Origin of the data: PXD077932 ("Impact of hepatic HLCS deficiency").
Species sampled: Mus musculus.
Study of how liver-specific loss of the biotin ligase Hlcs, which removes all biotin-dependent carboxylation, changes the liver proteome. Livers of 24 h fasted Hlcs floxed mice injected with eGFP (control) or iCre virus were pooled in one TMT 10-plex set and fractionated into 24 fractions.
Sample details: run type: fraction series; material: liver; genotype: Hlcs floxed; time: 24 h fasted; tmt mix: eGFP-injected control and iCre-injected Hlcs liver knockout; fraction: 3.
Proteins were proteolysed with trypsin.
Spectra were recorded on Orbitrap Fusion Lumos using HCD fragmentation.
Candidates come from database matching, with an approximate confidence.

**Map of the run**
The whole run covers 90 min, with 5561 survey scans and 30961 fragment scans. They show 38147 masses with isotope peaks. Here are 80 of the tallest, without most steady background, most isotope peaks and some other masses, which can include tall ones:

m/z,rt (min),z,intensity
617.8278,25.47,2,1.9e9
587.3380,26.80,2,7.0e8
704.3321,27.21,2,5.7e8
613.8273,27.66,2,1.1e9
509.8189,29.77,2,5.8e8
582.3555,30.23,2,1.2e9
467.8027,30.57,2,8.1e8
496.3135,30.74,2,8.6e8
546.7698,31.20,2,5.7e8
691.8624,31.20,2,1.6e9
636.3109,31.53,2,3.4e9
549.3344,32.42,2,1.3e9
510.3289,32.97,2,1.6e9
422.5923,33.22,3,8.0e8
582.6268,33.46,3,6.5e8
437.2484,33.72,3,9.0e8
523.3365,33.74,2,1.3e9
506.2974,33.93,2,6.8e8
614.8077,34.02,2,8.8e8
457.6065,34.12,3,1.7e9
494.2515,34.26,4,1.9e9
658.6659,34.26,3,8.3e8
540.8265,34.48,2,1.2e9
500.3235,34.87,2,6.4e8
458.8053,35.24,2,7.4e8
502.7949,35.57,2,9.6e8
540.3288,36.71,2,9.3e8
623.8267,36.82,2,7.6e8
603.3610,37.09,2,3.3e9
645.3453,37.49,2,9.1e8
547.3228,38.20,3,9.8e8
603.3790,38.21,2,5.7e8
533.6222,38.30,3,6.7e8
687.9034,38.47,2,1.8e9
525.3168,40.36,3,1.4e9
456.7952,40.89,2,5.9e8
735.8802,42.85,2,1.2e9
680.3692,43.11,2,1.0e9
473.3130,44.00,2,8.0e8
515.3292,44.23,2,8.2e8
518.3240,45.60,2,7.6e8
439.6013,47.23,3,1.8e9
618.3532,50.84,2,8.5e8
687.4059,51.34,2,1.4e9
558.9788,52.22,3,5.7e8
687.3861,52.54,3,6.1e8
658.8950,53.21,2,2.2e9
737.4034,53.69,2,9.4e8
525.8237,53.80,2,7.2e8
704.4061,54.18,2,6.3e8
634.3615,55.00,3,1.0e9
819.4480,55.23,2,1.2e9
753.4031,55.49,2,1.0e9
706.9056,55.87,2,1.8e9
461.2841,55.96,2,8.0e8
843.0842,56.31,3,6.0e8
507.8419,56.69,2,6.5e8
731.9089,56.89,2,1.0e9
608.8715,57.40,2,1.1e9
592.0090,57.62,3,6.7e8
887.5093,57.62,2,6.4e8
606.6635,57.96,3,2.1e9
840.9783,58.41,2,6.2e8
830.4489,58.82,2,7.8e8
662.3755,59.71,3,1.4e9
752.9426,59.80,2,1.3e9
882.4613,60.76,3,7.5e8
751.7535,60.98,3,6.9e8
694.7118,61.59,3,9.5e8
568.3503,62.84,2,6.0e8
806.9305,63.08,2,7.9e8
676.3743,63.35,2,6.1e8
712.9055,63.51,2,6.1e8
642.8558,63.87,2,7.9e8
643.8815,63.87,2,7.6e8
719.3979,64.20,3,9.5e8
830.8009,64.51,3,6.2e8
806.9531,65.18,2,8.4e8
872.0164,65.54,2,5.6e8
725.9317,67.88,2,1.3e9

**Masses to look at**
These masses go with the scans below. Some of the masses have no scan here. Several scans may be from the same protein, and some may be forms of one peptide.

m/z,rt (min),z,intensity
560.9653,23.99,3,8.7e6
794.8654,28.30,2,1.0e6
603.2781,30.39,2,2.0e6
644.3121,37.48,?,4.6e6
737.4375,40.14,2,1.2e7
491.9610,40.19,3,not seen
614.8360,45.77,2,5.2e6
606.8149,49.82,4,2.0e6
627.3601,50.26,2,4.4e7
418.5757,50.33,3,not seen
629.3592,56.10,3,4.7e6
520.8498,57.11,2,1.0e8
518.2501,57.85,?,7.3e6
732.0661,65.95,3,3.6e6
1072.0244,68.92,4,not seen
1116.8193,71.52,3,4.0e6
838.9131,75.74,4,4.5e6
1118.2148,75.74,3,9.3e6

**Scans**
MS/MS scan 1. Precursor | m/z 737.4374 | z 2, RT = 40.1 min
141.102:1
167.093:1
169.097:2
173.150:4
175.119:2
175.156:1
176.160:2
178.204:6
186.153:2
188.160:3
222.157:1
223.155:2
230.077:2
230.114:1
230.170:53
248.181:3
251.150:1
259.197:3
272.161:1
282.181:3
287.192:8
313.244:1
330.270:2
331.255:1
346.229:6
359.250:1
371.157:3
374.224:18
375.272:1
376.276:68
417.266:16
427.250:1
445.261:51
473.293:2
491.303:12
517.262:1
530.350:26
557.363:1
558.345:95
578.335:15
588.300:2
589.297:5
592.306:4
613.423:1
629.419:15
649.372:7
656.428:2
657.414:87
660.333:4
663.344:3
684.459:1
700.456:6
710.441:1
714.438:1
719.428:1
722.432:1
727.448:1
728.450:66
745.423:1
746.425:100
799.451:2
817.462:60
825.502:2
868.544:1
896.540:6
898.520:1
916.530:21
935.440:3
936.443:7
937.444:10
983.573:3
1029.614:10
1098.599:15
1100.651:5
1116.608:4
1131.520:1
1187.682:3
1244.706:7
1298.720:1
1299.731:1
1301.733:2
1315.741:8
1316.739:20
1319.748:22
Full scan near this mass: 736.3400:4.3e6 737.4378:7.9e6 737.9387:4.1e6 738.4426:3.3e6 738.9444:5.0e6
Top hit: [+229.1629]-GSALVAPASDK[+229.1629]
Est. probability: 99%
Peaks accounted for: 141.102: int(AP-CO), 169.097: int(AP), 230.170: intact tag, 259.197: a1, 272.161: int(SAL), 287.192: b1, 346.229: a2, 359.250: y1-NH3, 371.157: int(PASD), 374.224: b2, 376.276: y1, 417.266: a3, 427.250: b3-H2O, 445.261: b3, 473.293: y2-H2O, 491.303: y2, 530.350: a4, 558.345: b4, 578.335: y3, 629.419: a5, 649.372: y4, 657.414: b5, 700.456: a6, 710.441: b6-H2O, 728.450: b6, 746.425: y5, 799.451: y6-H2O, 817.462: y6, 825.502: b7, 868.544: a8, 896.540: b8, 898.520: y7-H2O, 916.530: y7, 983.573: b9, 1029.614: y8, 1098.599: b10, 1100.651: y9, 1187.682: y10

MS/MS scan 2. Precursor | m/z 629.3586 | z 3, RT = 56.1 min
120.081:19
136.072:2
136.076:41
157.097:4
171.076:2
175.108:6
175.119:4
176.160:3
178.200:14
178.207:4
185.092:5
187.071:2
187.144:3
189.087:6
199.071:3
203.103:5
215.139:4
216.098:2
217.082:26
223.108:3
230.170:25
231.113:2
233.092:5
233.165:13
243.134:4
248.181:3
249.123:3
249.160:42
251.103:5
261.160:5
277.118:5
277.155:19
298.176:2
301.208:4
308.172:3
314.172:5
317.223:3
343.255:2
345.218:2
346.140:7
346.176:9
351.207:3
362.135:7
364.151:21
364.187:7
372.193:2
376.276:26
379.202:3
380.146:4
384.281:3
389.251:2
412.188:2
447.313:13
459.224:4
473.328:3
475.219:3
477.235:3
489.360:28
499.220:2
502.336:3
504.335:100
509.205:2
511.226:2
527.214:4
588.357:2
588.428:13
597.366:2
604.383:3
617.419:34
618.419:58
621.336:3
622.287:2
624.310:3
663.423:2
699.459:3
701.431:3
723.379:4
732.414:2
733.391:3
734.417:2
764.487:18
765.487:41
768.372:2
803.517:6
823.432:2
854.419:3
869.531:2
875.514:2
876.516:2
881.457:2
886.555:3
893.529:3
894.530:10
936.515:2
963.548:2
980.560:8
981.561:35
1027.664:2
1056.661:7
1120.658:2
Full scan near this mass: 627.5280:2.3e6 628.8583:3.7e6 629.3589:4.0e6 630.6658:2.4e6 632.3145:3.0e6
Top hit: TTIEAIHGLM[+15.9949]SQVIK[+229.1629]
Est. probability: 90%
Peaks accounted for: 175.108: a2, 185.092: b2-H2O, 203.103: b2, 230.170: intact tag, 298.176: b3-H2O, 376.276: y1, 489.360: y2, 588.428: y3, 699.459: y4-NH3, 803.517: y5, 823.432: b8, 886.555: y6-CH4SO, 936.515: b9, 1056.661: y8-CH4SO, 1120.658: y8

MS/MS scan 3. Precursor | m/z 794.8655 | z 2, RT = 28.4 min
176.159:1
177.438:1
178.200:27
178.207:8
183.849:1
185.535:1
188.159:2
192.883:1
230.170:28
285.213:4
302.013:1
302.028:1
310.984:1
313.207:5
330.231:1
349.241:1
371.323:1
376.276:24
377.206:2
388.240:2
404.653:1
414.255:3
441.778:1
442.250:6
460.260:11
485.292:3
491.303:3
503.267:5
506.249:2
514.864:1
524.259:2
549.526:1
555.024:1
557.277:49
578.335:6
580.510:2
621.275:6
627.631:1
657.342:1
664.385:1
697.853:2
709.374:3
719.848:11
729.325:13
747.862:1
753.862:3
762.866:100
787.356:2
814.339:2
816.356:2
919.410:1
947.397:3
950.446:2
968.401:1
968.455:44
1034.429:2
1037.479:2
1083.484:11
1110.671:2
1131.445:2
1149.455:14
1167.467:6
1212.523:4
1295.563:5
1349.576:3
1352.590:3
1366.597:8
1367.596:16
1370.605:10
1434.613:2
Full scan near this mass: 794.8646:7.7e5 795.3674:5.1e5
Top hit: [+229.1629]-M[+15.9949]EN[+0.9840]GDSMSDK[+229.1629]
Est. probability: 99%
Peaks accounted for: 230.170: intact tag, 376.276: y1, 377.206: b1, 442.250: b2-CH4SO, 491.303: y2, 506.249: b2, 557.277: b3-CH4SO, 578.335: y3, 621.275: b3, 709.374: y4, 729.325: b5-CH4SO, 762.866: prec-CH4SO^2, 816.356: b6-CH4SO, 947.397: b7-CH4SO, 950.446: y7-H2O, 968.455: y7, 1034.429: b8-CH4SO, 1083.484: y8, 1149.455: b9-CH4SO, 1212.523: y9

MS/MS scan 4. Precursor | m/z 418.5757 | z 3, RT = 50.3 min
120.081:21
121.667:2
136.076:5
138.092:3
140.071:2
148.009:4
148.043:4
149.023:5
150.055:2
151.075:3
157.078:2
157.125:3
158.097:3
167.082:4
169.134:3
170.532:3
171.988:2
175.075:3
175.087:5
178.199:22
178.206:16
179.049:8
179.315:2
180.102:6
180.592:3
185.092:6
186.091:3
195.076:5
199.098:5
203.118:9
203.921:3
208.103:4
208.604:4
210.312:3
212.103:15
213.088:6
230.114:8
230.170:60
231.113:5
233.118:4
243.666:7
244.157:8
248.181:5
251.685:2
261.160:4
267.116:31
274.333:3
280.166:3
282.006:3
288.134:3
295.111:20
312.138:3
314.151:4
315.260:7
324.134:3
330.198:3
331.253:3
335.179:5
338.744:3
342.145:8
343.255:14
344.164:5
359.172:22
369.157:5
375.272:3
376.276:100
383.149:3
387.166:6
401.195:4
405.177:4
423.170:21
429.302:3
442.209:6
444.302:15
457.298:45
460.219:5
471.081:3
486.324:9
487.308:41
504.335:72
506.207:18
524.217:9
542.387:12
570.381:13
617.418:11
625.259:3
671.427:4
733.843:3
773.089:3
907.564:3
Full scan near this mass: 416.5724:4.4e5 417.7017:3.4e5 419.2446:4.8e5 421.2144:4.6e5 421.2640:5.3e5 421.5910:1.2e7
Top hit: M[+15.9949]FQTLIQK[+229.1629]
Est. probability: 99%
Peaks accounted for: 120.081: Imm-F, 212.103: int(QT-H2O), 230.114: int(QT), 230.170: intact tag, 231.113: b2-CH4SO, 244.157: y2-NH3^2, 267.116: a2, 295.111: b2, 359.172: b3-CH4SO, 376.276: y1, 423.170: b3, 460.219: b4-CH4SO, 486.324: y2-H2O, 487.308: y2-NH3, 504.335: y2, 506.207: b4-H2O, 524.217: b4, 617.418: y3

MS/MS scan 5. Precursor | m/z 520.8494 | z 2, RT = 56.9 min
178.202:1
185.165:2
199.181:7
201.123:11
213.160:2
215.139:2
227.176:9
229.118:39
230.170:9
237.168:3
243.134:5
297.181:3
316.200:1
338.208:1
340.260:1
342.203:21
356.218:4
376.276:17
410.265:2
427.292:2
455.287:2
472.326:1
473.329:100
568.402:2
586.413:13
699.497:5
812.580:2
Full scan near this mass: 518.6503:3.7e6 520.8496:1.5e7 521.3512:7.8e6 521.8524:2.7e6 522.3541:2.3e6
Top hit: VEILIPK[+229.1629]
Est. probability: 95%
Peaks accounted for: 199.181: int(IL-CO), 201.123: a2, 215.139: int(EI-CO), 227.176: int(IL), 229.118: b2, 230.170: intact tag, 243.134: int(EI), 338.208: int(EIL-H2O), 340.260: int(ILI), 342.203: b3, 356.218: int(EIL), 376.276: y1, 427.292: a4, 455.287: b4, 473.329: y2, 568.402: y3-H2O, 586.413: y3, 699.497: y4, 812.580: y5

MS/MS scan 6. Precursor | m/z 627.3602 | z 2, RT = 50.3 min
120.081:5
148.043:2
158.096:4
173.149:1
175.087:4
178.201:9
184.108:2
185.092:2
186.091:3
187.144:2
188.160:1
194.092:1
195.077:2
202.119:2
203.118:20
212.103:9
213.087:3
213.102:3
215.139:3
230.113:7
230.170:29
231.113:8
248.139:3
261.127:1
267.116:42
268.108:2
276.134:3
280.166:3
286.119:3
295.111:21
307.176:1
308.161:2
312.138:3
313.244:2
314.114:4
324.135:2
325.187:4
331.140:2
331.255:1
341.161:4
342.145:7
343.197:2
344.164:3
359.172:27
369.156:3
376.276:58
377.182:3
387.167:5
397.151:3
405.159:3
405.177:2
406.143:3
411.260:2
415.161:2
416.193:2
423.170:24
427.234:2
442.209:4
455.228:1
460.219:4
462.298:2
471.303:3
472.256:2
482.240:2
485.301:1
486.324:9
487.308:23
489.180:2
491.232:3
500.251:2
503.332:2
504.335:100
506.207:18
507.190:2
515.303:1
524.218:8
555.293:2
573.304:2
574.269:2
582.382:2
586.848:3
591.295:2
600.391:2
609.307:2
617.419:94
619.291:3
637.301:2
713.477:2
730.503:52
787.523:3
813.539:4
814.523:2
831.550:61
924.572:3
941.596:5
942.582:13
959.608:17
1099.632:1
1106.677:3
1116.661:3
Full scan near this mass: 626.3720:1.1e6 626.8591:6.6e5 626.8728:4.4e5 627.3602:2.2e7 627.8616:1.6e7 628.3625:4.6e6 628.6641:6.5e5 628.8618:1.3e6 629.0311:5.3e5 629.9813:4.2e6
Same neutral mass as scan 4, in a different charge state and at about the same time. Recurring here: that scan's b2, b3, b4, y1, y2 and y3.
Top hit: M[+15.9949]FQTLIQK[+229.1629]
Est. probability: 99%
Peaks accounted for: 120.081: Imm-F, 187.144: int(TL-CO), 202.119: int(QT-CO), 212.103: int(QT-H2O), 215.139: int(TL), 230.113: int(QT), 230.170: intact tag, 231.113: b2-CH4SO, 248.139: int(FQ-CO), 267.116: a2, 276.134: int(FQ), 295.111: b2, 325.187: int(QTL-H2O), 343.197: int(QTL), 359.172: b3-CH4SO, 376.276: y1, 377.182: int(FQT), 405.159: b3-H2O, 406.143: b3-NH3, 423.170: b3, 460.219: b4-CH4SO, 471.303: y6-H2O^2, 486.324: y2-H2O, 487.308: y2-NH3, 504.335: y2, 506.207: b4-H2O, 507.190: b4-NH3, 524.218: b4, 573.304: b5-CH4SO, 600.391: y3-NH3, 609.307: a5, 617.419: y3, 619.291: b5-H2O, 637.301: b5, 713.477: y4-NH3, 730.503: y4, 813.539: y5-H2O, 814.523: y5-NH3, 831.550: y5, 941.596: y6-H2O, 942.582: y6-NH3, 959.608: y6, 1106.677: y7

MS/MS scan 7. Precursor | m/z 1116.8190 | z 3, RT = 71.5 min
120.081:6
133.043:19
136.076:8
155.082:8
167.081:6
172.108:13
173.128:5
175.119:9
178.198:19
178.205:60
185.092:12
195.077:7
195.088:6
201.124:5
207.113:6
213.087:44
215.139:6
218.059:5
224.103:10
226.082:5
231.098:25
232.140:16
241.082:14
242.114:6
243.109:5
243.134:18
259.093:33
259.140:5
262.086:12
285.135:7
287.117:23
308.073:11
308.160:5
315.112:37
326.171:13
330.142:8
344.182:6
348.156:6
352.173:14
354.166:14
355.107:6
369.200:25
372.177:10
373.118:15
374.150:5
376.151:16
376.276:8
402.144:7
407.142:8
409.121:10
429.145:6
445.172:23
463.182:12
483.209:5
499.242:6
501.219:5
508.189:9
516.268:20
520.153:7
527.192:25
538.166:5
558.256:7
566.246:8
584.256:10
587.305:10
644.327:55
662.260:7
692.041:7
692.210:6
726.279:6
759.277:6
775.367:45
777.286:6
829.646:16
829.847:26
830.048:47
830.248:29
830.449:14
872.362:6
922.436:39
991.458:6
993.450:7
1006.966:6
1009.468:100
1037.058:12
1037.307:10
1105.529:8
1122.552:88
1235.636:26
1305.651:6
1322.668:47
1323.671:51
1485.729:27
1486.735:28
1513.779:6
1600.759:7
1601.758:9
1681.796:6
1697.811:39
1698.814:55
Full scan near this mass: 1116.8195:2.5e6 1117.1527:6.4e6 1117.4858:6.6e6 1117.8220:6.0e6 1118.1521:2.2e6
Top hit: EELETC[+57.0215]M[+15.9949]VNQSPGC[+57.0215]PDYSILSFMGAFHGR
Est. probability: 85%
Lower-ranked matches: EELETC[+57.0215]MVNQSP[+15.9949]GC[+57.0215]PDYSILSFMGAFHGR 15%
Positional isomers that this scan does not fully resolve.
Fragments explained for the first candidate: 120.081: Imm-F, 133.043: Imm-C(cam), 136.076: Imm-Y, 155.082: int(PG), 167.081: int(SP-H2O), 173.128: int(SI-CO), 175.119: y1, 185.092: int(SP), 195.088: int(HG), 201.124: int(SI), 213.087: int(PD), 215.139: int(EL-CO), 218.059: int(GC[+57.0215]), 224.103: int(SPG-H2O), 231.098: a2, 232.140: y2, 241.082: b2-H2O, 242.114: int(SPG), 243.109: int(NQ), 243.134: int(EL), 259.093: b2, 262.086: int(TC[+57.0215]), 285.135: int(FH), 308.073: int(C[+57.0215]M[+15.9949]), 315.112: int(PGC[+57.0215]), 330.142: int(NQS), 344.182: a3, 352.173: y3-NH3, 354.166: b3-H2O, 369.200: y3, 372.177: b3, 373.118: int(C[+57.0215]PD), 376.151: int(PDY), 402.144: int(SPGC[+57.0215]), 407.142: int(C[+57.0215]M[+15.9949]V), 409.121: int(TC[+57.0215]M[+15.9949]), 463.182: int(PDYS), 483.209: b4-H2O, 499.242: y4-NH3, 501.219: b4, 508.189: int(TC[+57.0215]M[+15.9949]V), 516.268: y4, 527.192: int(PGC[+57.0215]PD), 538.166: int(ETC[+57.0215]M[+15.9949]), 584.256: b5-H2O, 587.305: y5, 644.327: y6, 775.367: y7, 922.436: y8, 991.458: y9-H2O, 1009.468: y9, 1105.529: y10-NH3, 1122.552: y10, 1235.636: y11, 1305.651: y12-NH3, 1322.668: y12, 1323.671: y12+i, 1485.729: y13, 1486.735: y13+i, 1600.759: y14, 1601.758: y14+i, 1697.811: y15, 1698.814: y15+i

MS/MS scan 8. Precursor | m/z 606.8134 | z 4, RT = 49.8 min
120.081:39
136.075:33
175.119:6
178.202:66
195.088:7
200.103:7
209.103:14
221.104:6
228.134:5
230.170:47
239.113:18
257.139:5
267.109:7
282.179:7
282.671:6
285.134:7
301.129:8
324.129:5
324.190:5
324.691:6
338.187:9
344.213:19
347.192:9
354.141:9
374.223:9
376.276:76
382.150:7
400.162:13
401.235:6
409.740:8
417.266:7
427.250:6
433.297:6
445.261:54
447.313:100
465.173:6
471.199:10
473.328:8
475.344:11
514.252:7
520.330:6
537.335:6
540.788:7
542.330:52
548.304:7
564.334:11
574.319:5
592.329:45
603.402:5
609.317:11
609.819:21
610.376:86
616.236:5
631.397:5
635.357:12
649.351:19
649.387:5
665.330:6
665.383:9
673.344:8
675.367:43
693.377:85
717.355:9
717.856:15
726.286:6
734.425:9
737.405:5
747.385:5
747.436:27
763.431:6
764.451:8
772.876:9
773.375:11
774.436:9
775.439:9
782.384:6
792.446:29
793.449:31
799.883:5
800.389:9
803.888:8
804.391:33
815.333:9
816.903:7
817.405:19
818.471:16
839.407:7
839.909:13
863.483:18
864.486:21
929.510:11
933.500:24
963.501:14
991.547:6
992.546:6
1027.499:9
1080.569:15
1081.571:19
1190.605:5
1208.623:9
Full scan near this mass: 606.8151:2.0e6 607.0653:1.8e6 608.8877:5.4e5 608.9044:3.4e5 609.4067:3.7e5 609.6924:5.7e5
Top hit: [+229.1629]-NTFTVAQSEHFDAHYAK[+229.1629]
Est. probability: 99%
Peaks accounted for: 120.081: Imm-F, 136.075: Imm-Y, 200.103: int(AQ), 209.103: int(AH), 230.170: intact tag, 239.113: int(EH-CO), 257.139: int(HF-CO), 267.109: int(EH), 285.134: int(HF), 301.129: int(HY), 324.129: int(DAH), 344.213: b1, 354.141: int(SEH), 374.223: y4^2, 376.276: y1, 400.162: int(HFD), 409.740: y5^2, 417.266: a2, 427.250: b2-H2O, 445.261: b2, 447.313: y2, 471.199: int(HFDA), 540.788: y7^2, 564.334: a3, 574.319: b3-H2O, 592.329: b3, 609.317: y8^2, 610.376: y3, 665.330: y9-NH3^2, 665.383: a4, 675.367: b4-H2O, 693.377: b4, 717.355: y10^2, 717.856: y10^2+i, 747.436: y4, 764.451: a5, 772.876: y11-NH3^2, 773.375: y11-NH3^2+i, 774.436: b5-H2O, 792.446: b5, 803.888: b12^2, 816.903: y12^2, 818.471: y5, 839.407: b13^2, 839.909: b13^2+i, 863.483: b6, 933.500: y6, 991.547: b7, 992.546: b7+i, 1080.569: y7, 1081.571: y7+i

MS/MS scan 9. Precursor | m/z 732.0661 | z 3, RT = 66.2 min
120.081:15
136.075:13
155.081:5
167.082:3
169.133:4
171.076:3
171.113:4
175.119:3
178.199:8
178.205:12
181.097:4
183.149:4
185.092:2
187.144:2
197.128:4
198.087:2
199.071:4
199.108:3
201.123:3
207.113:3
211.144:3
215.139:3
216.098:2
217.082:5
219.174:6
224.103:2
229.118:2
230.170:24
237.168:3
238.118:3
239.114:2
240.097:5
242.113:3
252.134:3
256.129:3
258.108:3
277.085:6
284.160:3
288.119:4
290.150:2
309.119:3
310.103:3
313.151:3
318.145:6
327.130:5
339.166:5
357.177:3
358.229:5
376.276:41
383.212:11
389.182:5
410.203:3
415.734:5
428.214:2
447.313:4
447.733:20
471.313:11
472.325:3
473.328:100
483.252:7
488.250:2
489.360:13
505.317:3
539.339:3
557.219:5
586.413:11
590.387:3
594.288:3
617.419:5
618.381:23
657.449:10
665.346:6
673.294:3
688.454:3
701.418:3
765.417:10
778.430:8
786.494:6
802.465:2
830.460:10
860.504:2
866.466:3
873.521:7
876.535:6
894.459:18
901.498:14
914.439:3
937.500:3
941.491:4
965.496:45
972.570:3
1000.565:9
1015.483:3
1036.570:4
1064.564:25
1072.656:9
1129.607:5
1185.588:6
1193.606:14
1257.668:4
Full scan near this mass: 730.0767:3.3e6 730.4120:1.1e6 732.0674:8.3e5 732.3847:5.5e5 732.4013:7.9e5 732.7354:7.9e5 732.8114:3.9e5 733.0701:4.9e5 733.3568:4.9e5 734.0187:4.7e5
Top hit: [+229.1629]-QLFM[+15.9949]EAVEQSEALPK[+229.1629]
Est. probability: 99%
Peaks accounted for: 120.081: Imm-F, 171.113: int(AV), 183.149: int(LP-CO), 198.087: int(QS-H2O), 199.071: int(SE-H2O), 201.123: int(VE-CO), 211.144: int(LP), 216.098: int(QS), 217.082: int(SE), 229.118: int(VE), 230.170: intact tag, 237.168: y2^2, 240.097: int(EQ-H2O), 258.108: int(EQ), 277.085: int(M[+15.9949]E), 288.119: int(SEA), 339.166: int(VEQ-H2O), 357.177: int(VEQ), 358.229: b1, 376.276: y1, 428.214: int(AVEQ), 471.313: b2, 473.328: y2, 586.413: y3, 590.387: a3, 618.381: b3, 657.449: y4, 701.418: b4-CH4SO, 765.417: b4, 786.494: y5, 830.460: b5-CH4SO, 866.466: a5, 873.521: y6, 894.459: b5, 901.498: b6-CH4SO, 937.500: a6, 965.496: b6, 1000.565: b7-CH4SO, 1036.570: a7, 1064.564: b7, 1129.607: b8-CH4SO, 1193.606: b8, 1257.668: b9-CH4SO

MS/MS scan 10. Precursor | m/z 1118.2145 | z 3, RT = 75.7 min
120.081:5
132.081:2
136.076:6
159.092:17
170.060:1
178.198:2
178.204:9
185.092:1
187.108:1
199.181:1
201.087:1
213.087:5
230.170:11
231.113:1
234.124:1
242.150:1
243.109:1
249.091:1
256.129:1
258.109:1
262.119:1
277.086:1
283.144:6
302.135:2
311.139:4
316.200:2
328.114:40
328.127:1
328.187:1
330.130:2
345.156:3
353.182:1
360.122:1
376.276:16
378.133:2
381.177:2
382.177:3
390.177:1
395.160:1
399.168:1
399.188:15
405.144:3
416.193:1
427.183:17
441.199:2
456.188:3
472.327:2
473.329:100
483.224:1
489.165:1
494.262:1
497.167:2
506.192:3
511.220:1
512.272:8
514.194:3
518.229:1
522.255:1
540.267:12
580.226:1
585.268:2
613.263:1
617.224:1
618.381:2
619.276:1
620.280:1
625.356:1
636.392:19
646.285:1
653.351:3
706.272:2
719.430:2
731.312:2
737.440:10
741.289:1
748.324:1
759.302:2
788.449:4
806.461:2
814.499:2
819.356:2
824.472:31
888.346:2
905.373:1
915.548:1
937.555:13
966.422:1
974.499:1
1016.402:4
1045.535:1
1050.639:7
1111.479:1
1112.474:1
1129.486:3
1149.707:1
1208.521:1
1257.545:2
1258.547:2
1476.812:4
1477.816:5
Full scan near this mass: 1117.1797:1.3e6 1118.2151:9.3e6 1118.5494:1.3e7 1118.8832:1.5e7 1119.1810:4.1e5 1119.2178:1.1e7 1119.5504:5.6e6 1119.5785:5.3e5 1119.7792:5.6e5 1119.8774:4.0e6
Top hit: YFAETM[+15.9949]EQLQNFTAWPDDVLISTYPK[+229.1629]
Est. probability: 99%
Peaks accounted for: 120.081: Imm-F, 136.076: Imm-Y, 159.092: Imm-W, 185.092: int(PD-CO), 201.087: int(AE), 213.087: int(PD), 230.170: intact tag, 234.124: int(NF-CO), 242.150: int(QL), 243.109: int(QN), 249.091: int(TM[+15.9949]), 258.109: int(EQ), 262.119: int(NF), 277.086: int(M[+15.9949]E), 283.144: a2, 302.135: int(AET), 311.139: b2, 328.114: int(PDD), 328.187: int(DVL), 330.130: int(DDV), 360.122: int(ETM[+15.9949]-H2O), 376.276: y1, 378.133: int(ETM[+15.9949]), 382.177: b3, 390.177: int(QNF), 399.168: int(WPD), 405.144: int(M[+15.9949]EQ), 427.183: int(PDDV), 473.329: y2, 483.224: a4, 506.192: int(TM[+15.9949]EQ), 511.220: b4, 514.194: int(WPDD), 518.229: int(M[+15.9949]EQL), 540.267: int(PDDVL), 618.381: y3-H2O, 636.392: y3, 653.351: int(PDDVLI), 719.430: y4-H2O, 731.312: a6, 737.440: y4, 741.289: b6-H2O, 759.302: b6, 806.461: y5-H2O, 824.472: y5, 888.346: b7, 937.555: y6, 1016.402: b8, 1050.639: y7, 1111.479: b9-H2O, 1112.474: b9-H2O+i, 1129.486: b9, 1149.707: y8, 1257.545: b10, 1258.547: b10+i, 1476.812: y11, 1477.816: y11+i

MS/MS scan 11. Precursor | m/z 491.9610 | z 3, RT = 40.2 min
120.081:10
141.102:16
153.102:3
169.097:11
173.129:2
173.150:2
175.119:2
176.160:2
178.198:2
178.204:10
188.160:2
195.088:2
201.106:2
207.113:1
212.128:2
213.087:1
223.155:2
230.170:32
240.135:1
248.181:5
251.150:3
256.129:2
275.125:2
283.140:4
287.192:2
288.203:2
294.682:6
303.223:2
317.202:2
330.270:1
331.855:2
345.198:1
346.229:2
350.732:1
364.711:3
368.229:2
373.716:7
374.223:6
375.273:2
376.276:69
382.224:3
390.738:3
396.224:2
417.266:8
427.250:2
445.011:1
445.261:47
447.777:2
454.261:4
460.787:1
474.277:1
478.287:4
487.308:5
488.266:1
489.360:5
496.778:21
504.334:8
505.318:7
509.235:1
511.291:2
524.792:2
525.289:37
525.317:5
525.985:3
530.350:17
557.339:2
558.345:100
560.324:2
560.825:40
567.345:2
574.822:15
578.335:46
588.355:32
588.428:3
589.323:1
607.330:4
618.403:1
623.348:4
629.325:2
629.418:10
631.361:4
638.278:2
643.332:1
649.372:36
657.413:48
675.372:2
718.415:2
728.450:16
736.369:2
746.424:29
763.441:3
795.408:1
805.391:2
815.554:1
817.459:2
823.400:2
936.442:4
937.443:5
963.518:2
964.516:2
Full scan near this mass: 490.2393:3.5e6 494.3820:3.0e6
The same neutral mass as scan 1, at another charge and at about the same time. Shared peaks include scan 1's b4, b5, b6, y1, y3, y4, y5 and y6.
Top hit: [+229.1629]-GSALVAPASDK[+229.1629]
Est. probability: 99%
Peaks accounted for: 141.102: int(AP-CO), 169.097: int(AP), 230.170: intact tag, 240.135: int(APA), 256.129: int(PAS), 287.192: b1, 346.229: a2, 364.711: y5-H2O^2, 373.716: y5^2, 374.223: b2, 376.276: y1, 417.266: a3, 427.250: b3-H2O, 445.261: b3, 474.277: y2-NH3, 530.350: a4, 558.345: b4, 560.324: y3-H2O, 578.335: y3, 629.418: a5, 631.361: y4-H2O, 649.372: y4, 657.413: b5, 728.450: b6, 746.424: y5, 817.459: y6

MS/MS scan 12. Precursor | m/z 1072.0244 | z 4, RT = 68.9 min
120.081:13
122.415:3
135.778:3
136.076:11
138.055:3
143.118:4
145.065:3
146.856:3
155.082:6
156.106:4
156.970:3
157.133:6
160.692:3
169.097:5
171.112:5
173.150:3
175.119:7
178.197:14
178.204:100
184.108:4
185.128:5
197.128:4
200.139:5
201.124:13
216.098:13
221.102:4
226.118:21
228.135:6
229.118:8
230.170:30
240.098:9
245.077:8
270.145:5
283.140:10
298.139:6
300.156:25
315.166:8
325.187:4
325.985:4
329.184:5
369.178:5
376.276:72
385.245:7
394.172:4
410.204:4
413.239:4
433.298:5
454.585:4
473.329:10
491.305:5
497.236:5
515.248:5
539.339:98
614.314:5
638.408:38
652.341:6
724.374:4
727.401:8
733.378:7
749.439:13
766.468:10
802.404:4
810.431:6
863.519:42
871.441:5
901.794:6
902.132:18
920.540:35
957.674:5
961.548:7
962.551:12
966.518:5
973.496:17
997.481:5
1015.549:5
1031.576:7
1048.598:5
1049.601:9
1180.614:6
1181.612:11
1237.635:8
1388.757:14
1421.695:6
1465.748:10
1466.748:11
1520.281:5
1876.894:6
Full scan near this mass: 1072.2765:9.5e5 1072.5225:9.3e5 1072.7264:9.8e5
Top hit: not identified

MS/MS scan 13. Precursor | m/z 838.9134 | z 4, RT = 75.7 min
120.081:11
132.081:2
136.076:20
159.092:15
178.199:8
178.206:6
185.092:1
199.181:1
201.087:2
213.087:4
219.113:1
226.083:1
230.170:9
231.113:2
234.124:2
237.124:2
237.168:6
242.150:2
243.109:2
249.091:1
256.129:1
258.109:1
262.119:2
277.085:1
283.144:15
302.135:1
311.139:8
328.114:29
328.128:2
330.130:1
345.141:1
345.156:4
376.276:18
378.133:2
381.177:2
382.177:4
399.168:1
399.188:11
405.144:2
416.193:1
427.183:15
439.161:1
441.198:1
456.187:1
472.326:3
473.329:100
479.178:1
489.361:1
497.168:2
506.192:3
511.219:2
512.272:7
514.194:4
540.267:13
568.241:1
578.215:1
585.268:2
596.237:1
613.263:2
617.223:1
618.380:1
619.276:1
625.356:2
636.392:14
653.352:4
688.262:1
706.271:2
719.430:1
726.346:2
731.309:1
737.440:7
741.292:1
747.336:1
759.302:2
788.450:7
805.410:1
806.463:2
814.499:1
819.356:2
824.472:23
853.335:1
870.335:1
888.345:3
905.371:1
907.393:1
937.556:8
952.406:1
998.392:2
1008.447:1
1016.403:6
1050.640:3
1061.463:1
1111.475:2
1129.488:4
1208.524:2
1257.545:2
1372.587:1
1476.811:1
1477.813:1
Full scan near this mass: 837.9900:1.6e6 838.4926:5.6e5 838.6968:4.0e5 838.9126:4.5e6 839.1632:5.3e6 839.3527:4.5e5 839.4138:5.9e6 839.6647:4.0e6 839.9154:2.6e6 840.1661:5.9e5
The same neutral mass as scan 10, at another charge and at about the same time. Recurring here: scan 10's y1, y2, y3, y4, y5, y6, y7 and y11.
Top hit: YFAETM[+15.9949]EQLQNFTAWPDDVLISTYPK[+229.1629]
Est. probability: 99%
Peaks accounted for: 120.081: Imm-F, 136.076: Imm-Y, 159.092: Imm-W, 185.092: int(PD-CO), 201.087: int(AE), 213.087: int(PD), 219.113: int(FA), 230.170: intact tag, 234.124: int(NF-CO), 237.168: y2^2, 242.150: int(QL), 243.109: int(QN), 249.091: int(TM[+15.9949]), 258.109: int(EQ), 262.119: int(NF), 277.085: int(M[+15.9949]E), 283.144: a2, 302.135: int(AET), 311.139: b2, 328.114: int(PDD), 330.130: int(DDV), 376.276: y1, 378.133: int(ETM[+15.9949]), 382.177: b3, 399.168: int(WPD), 405.144: int(M[+15.9949]EQ), 427.183: int(PDDV), 473.329: y2, 506.192: int(TM[+15.9949]EQ), 511.219: b4, 514.194: int(WPDD), 540.267: int(PDDVL), 618.380: y3-H2O, 636.392: y3, 653.352: int(PDDVLI), 719.430: y4-H2O, 731.309: a6, 737.440: y4, 741.292: b6-H2O, 759.302: b6, 806.463: y5-H2O, 824.472: y5, 870.335: b7-H2O, 888.345: b7, 937.556: y6, 952.406: b8-CH4SO, 998.392: b8-H2O, 1016.403: b8, 1050.640: y7, 1111.475: b9-H2O, 1129.488: b9, 1257.545: b10, 1476.811: y11, 1477.813: y11+i

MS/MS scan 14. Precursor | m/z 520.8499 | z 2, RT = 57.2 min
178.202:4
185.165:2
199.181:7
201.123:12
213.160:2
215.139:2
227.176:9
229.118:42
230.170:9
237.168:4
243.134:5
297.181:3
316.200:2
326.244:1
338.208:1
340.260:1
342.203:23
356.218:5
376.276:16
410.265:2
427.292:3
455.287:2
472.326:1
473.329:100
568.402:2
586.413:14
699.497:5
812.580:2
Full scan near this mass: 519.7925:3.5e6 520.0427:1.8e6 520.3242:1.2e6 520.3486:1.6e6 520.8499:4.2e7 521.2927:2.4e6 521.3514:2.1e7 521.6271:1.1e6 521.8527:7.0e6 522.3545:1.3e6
The same precursor as scan 5 and at about the same time. The peaks in common include that scan's b2, b3, b4, y1, y2, y3, y4 and y5.
Top hit: VEILIPK[+229.1629]
Est. probability: 95%
Peaks accounted for: 199.181: int(IL-CO), 201.123: a2, 215.139: int(EI-CO), 227.176: int(IL), 229.118: b2, 230.170: intact tag, 243.134: int(EI), 338.208: int(EIL-H2O), 340.260: int(ILI), 342.203: b3, 356.218: int(EIL), 376.276: y1, 427.292: a4, 455.287: b4, 473.329: y2, 568.402: y3-H2O, 586.413: y3, 699.497: y4, 812.580: y5

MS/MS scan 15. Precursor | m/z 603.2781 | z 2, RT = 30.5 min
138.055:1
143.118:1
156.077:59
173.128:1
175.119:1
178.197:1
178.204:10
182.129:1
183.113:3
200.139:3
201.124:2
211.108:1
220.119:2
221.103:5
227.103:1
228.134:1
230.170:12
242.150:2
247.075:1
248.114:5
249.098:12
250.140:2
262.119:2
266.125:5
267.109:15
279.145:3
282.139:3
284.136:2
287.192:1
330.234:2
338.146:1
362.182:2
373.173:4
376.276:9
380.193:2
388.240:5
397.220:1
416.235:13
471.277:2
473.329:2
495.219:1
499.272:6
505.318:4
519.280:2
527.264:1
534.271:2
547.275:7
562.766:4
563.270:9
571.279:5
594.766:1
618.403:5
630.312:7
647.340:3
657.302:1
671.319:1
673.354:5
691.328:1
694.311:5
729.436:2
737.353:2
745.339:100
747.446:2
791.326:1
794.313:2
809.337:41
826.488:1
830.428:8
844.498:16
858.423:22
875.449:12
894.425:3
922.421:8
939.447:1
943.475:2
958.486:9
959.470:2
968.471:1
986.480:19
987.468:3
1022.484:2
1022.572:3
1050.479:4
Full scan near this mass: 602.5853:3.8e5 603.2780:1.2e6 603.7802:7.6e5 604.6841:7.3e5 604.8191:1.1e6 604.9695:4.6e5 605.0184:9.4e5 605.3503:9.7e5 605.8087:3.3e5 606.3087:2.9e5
Top hit: [+229.1629]-GEM[+15.9949]MDLQH
Est. probability: 75%
Lower-ranked matches: [+229.1629]-GEMM[+15.9949]DLQH 20%
Positional isomers that this scan does not fully resolve.
Fragments explained for the first candidate: 156.077: y1, 230.170: intact tag, 248.114: y4-NH3^2, 266.125: y2-H2O, 267.109: y2-NH3, 284.136: y2, 287.192: b1, 380.193: y3-NH3, 388.240: a2, 397.220: y3, 416.235: b2, 495.219: y4-NH3, 499.272: b3-CH4SO, 563.270: b3, 571.279: prec-CH4SO^2, 594.766: prec-NH3^2, 630.312: b4-CH4SO, 694.311: b4, 745.339: b5-CH4SO, 791.326: b5-H2O, 809.337: b5, 858.423: b6-CH4SO, 894.425: a6, 922.421: b6, 986.480: b7-CH4SO, 1022.484: a7, 1050.479: b7

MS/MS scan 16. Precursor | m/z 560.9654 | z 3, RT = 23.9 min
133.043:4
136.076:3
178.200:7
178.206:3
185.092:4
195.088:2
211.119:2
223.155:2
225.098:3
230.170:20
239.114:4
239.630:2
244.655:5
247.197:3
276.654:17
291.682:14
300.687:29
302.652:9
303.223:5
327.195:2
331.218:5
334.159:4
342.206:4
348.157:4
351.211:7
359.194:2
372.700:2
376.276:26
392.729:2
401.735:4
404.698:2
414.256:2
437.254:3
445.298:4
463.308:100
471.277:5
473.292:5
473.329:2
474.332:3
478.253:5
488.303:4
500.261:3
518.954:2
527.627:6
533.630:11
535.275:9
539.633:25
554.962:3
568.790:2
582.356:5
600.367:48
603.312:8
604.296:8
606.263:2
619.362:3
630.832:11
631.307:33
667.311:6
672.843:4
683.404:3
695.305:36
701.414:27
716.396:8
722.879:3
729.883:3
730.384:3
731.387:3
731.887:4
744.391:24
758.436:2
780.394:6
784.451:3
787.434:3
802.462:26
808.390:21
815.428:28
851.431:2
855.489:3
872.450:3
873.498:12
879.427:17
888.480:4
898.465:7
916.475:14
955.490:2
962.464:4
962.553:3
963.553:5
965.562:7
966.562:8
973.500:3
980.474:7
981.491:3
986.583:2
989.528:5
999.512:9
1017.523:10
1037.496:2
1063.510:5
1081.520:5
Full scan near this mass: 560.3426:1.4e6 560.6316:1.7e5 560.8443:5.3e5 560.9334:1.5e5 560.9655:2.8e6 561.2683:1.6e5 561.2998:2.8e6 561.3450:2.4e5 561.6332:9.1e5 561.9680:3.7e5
Top hit: [+229.1629]-TM[+15.9949]GC[+57.0215]LATTHSK[+229.1629]
Est. probability: 99%
Peaks accounted for: 133.043: Imm-C(cam), 211.119: int(TH-CO), 223.155: y2-H2O^2, 225.098: int(HS), 230.170: intact tag, 239.114: int(TH), 291.682: y3-H2O^2, 300.687: y3^2, 303.223: a1, 331.218: b1, 342.206: y4-H2O^2, 351.211: y4^2, 376.276: y1, 392.729: y5-H2O^2, 401.735: y5^2, 414.256: b2-CH4SO, 437.254: y6^2, 445.298: y2-H2O, 463.308: y2, 471.277: b3-CH4SO, 478.253: b2, 535.275: b3, 539.633: prec-CH4SO^3, 554.962: prec-H2O^3, 582.356: y3-H2O, 600.367: y3, 631.307: b4-CH4SO, 667.311: a4, 683.404: y4-H2O, 695.305: b4, 701.414: y4, 744.391: b5-CH4SO, 780.394: a5, 784.451: y5-H2O, 802.462: y5, 808.390: b5, 815.428: b6-CH4SO, 851.431: a6, 855.489: y6-H2O, 873.498: y6, 879.427: b6, 916.475: b7-CH4SO, 962.464: b7-H2O, 980.474: b7, 986.583: y7, 1017.523: b8-CH4SO, 1063.510: b8-H2O, 1081.520: b8

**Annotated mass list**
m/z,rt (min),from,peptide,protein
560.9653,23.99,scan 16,[+229.1629]-TM[+15.9949]GC[+57.0215]LATTHSK[+229.1629],Abat
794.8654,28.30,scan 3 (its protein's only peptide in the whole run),[+229.1629]-M[+15.9949]EN[+0.9840]GDSMSDK[+229.1629],Cyp4a10 (rests on one peptide)
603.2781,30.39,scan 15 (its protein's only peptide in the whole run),[+229.1629]-GEM[+15.9949]MDLQH (site uncertain),Ldha (or a close relative) (rests on one peptide)
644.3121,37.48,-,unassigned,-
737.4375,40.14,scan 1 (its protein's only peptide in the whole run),[+229.1629]-GSALVAPASDK[+229.1629],Ggcx (rests on one peptide)
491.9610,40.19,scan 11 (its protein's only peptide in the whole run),[+229.1629]-GSALVAPASDK[+229.1629],Ggcx (rests on one peptide)
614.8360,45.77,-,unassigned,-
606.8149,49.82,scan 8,[+229.1629]-NTFTVAQSEHFDAHYAK[+229.1629],Sult1a1
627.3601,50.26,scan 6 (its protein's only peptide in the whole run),M[+15.9949]FQTLIQK[+229.1629],Atp5mj (rests on one peptide)
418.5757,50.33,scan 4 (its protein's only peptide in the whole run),M[+15.9949]FQTLIQK[+229.1629],Atp5mj (rests on one peptide)
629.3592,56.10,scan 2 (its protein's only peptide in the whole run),TTIEAIHGLM[+15.9949]SQVIK[+229.1629],Cops5 (rests on one peptide)
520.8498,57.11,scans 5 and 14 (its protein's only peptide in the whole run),VEILIPK[+229.1629],Mepce (or a close relative) (rests on one peptide)
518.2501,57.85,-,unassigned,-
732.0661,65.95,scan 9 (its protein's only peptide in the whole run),[+229.1629]-QLFM[+15.9949]EAVEQSEALPK[+229.1629],Tango2 (rests on one peptide)
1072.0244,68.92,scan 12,unassigned,-
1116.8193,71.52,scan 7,EELETC[+57.0215]M[+15.9949]VNQSPGC[+57.0215]PDYSILSFMGAFHGR (site uncertain),Abat
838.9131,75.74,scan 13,YFAETM[+15.9949]EQLQNFTAWPDDVLISTYPK[+229.1629],Sult1a1
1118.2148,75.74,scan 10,YFAETM[+15.9949]EQLQNFTAWPDDVLISTYPK[+229.1629],Sult1a1

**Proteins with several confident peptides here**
- Scans 7 and 16: 2 peptides of 4-aminobutyrate aminotransferase, mitochondrial (Abat, P61922). These scans cover residues 192-231 of its 500 residues.
- Scans 8, 10 and 13: 2 peptides of Sulfotransferase 1A1 (Sult1a1, P52840). These scans cover residues 19-44 and 262-278 of its 291 residues.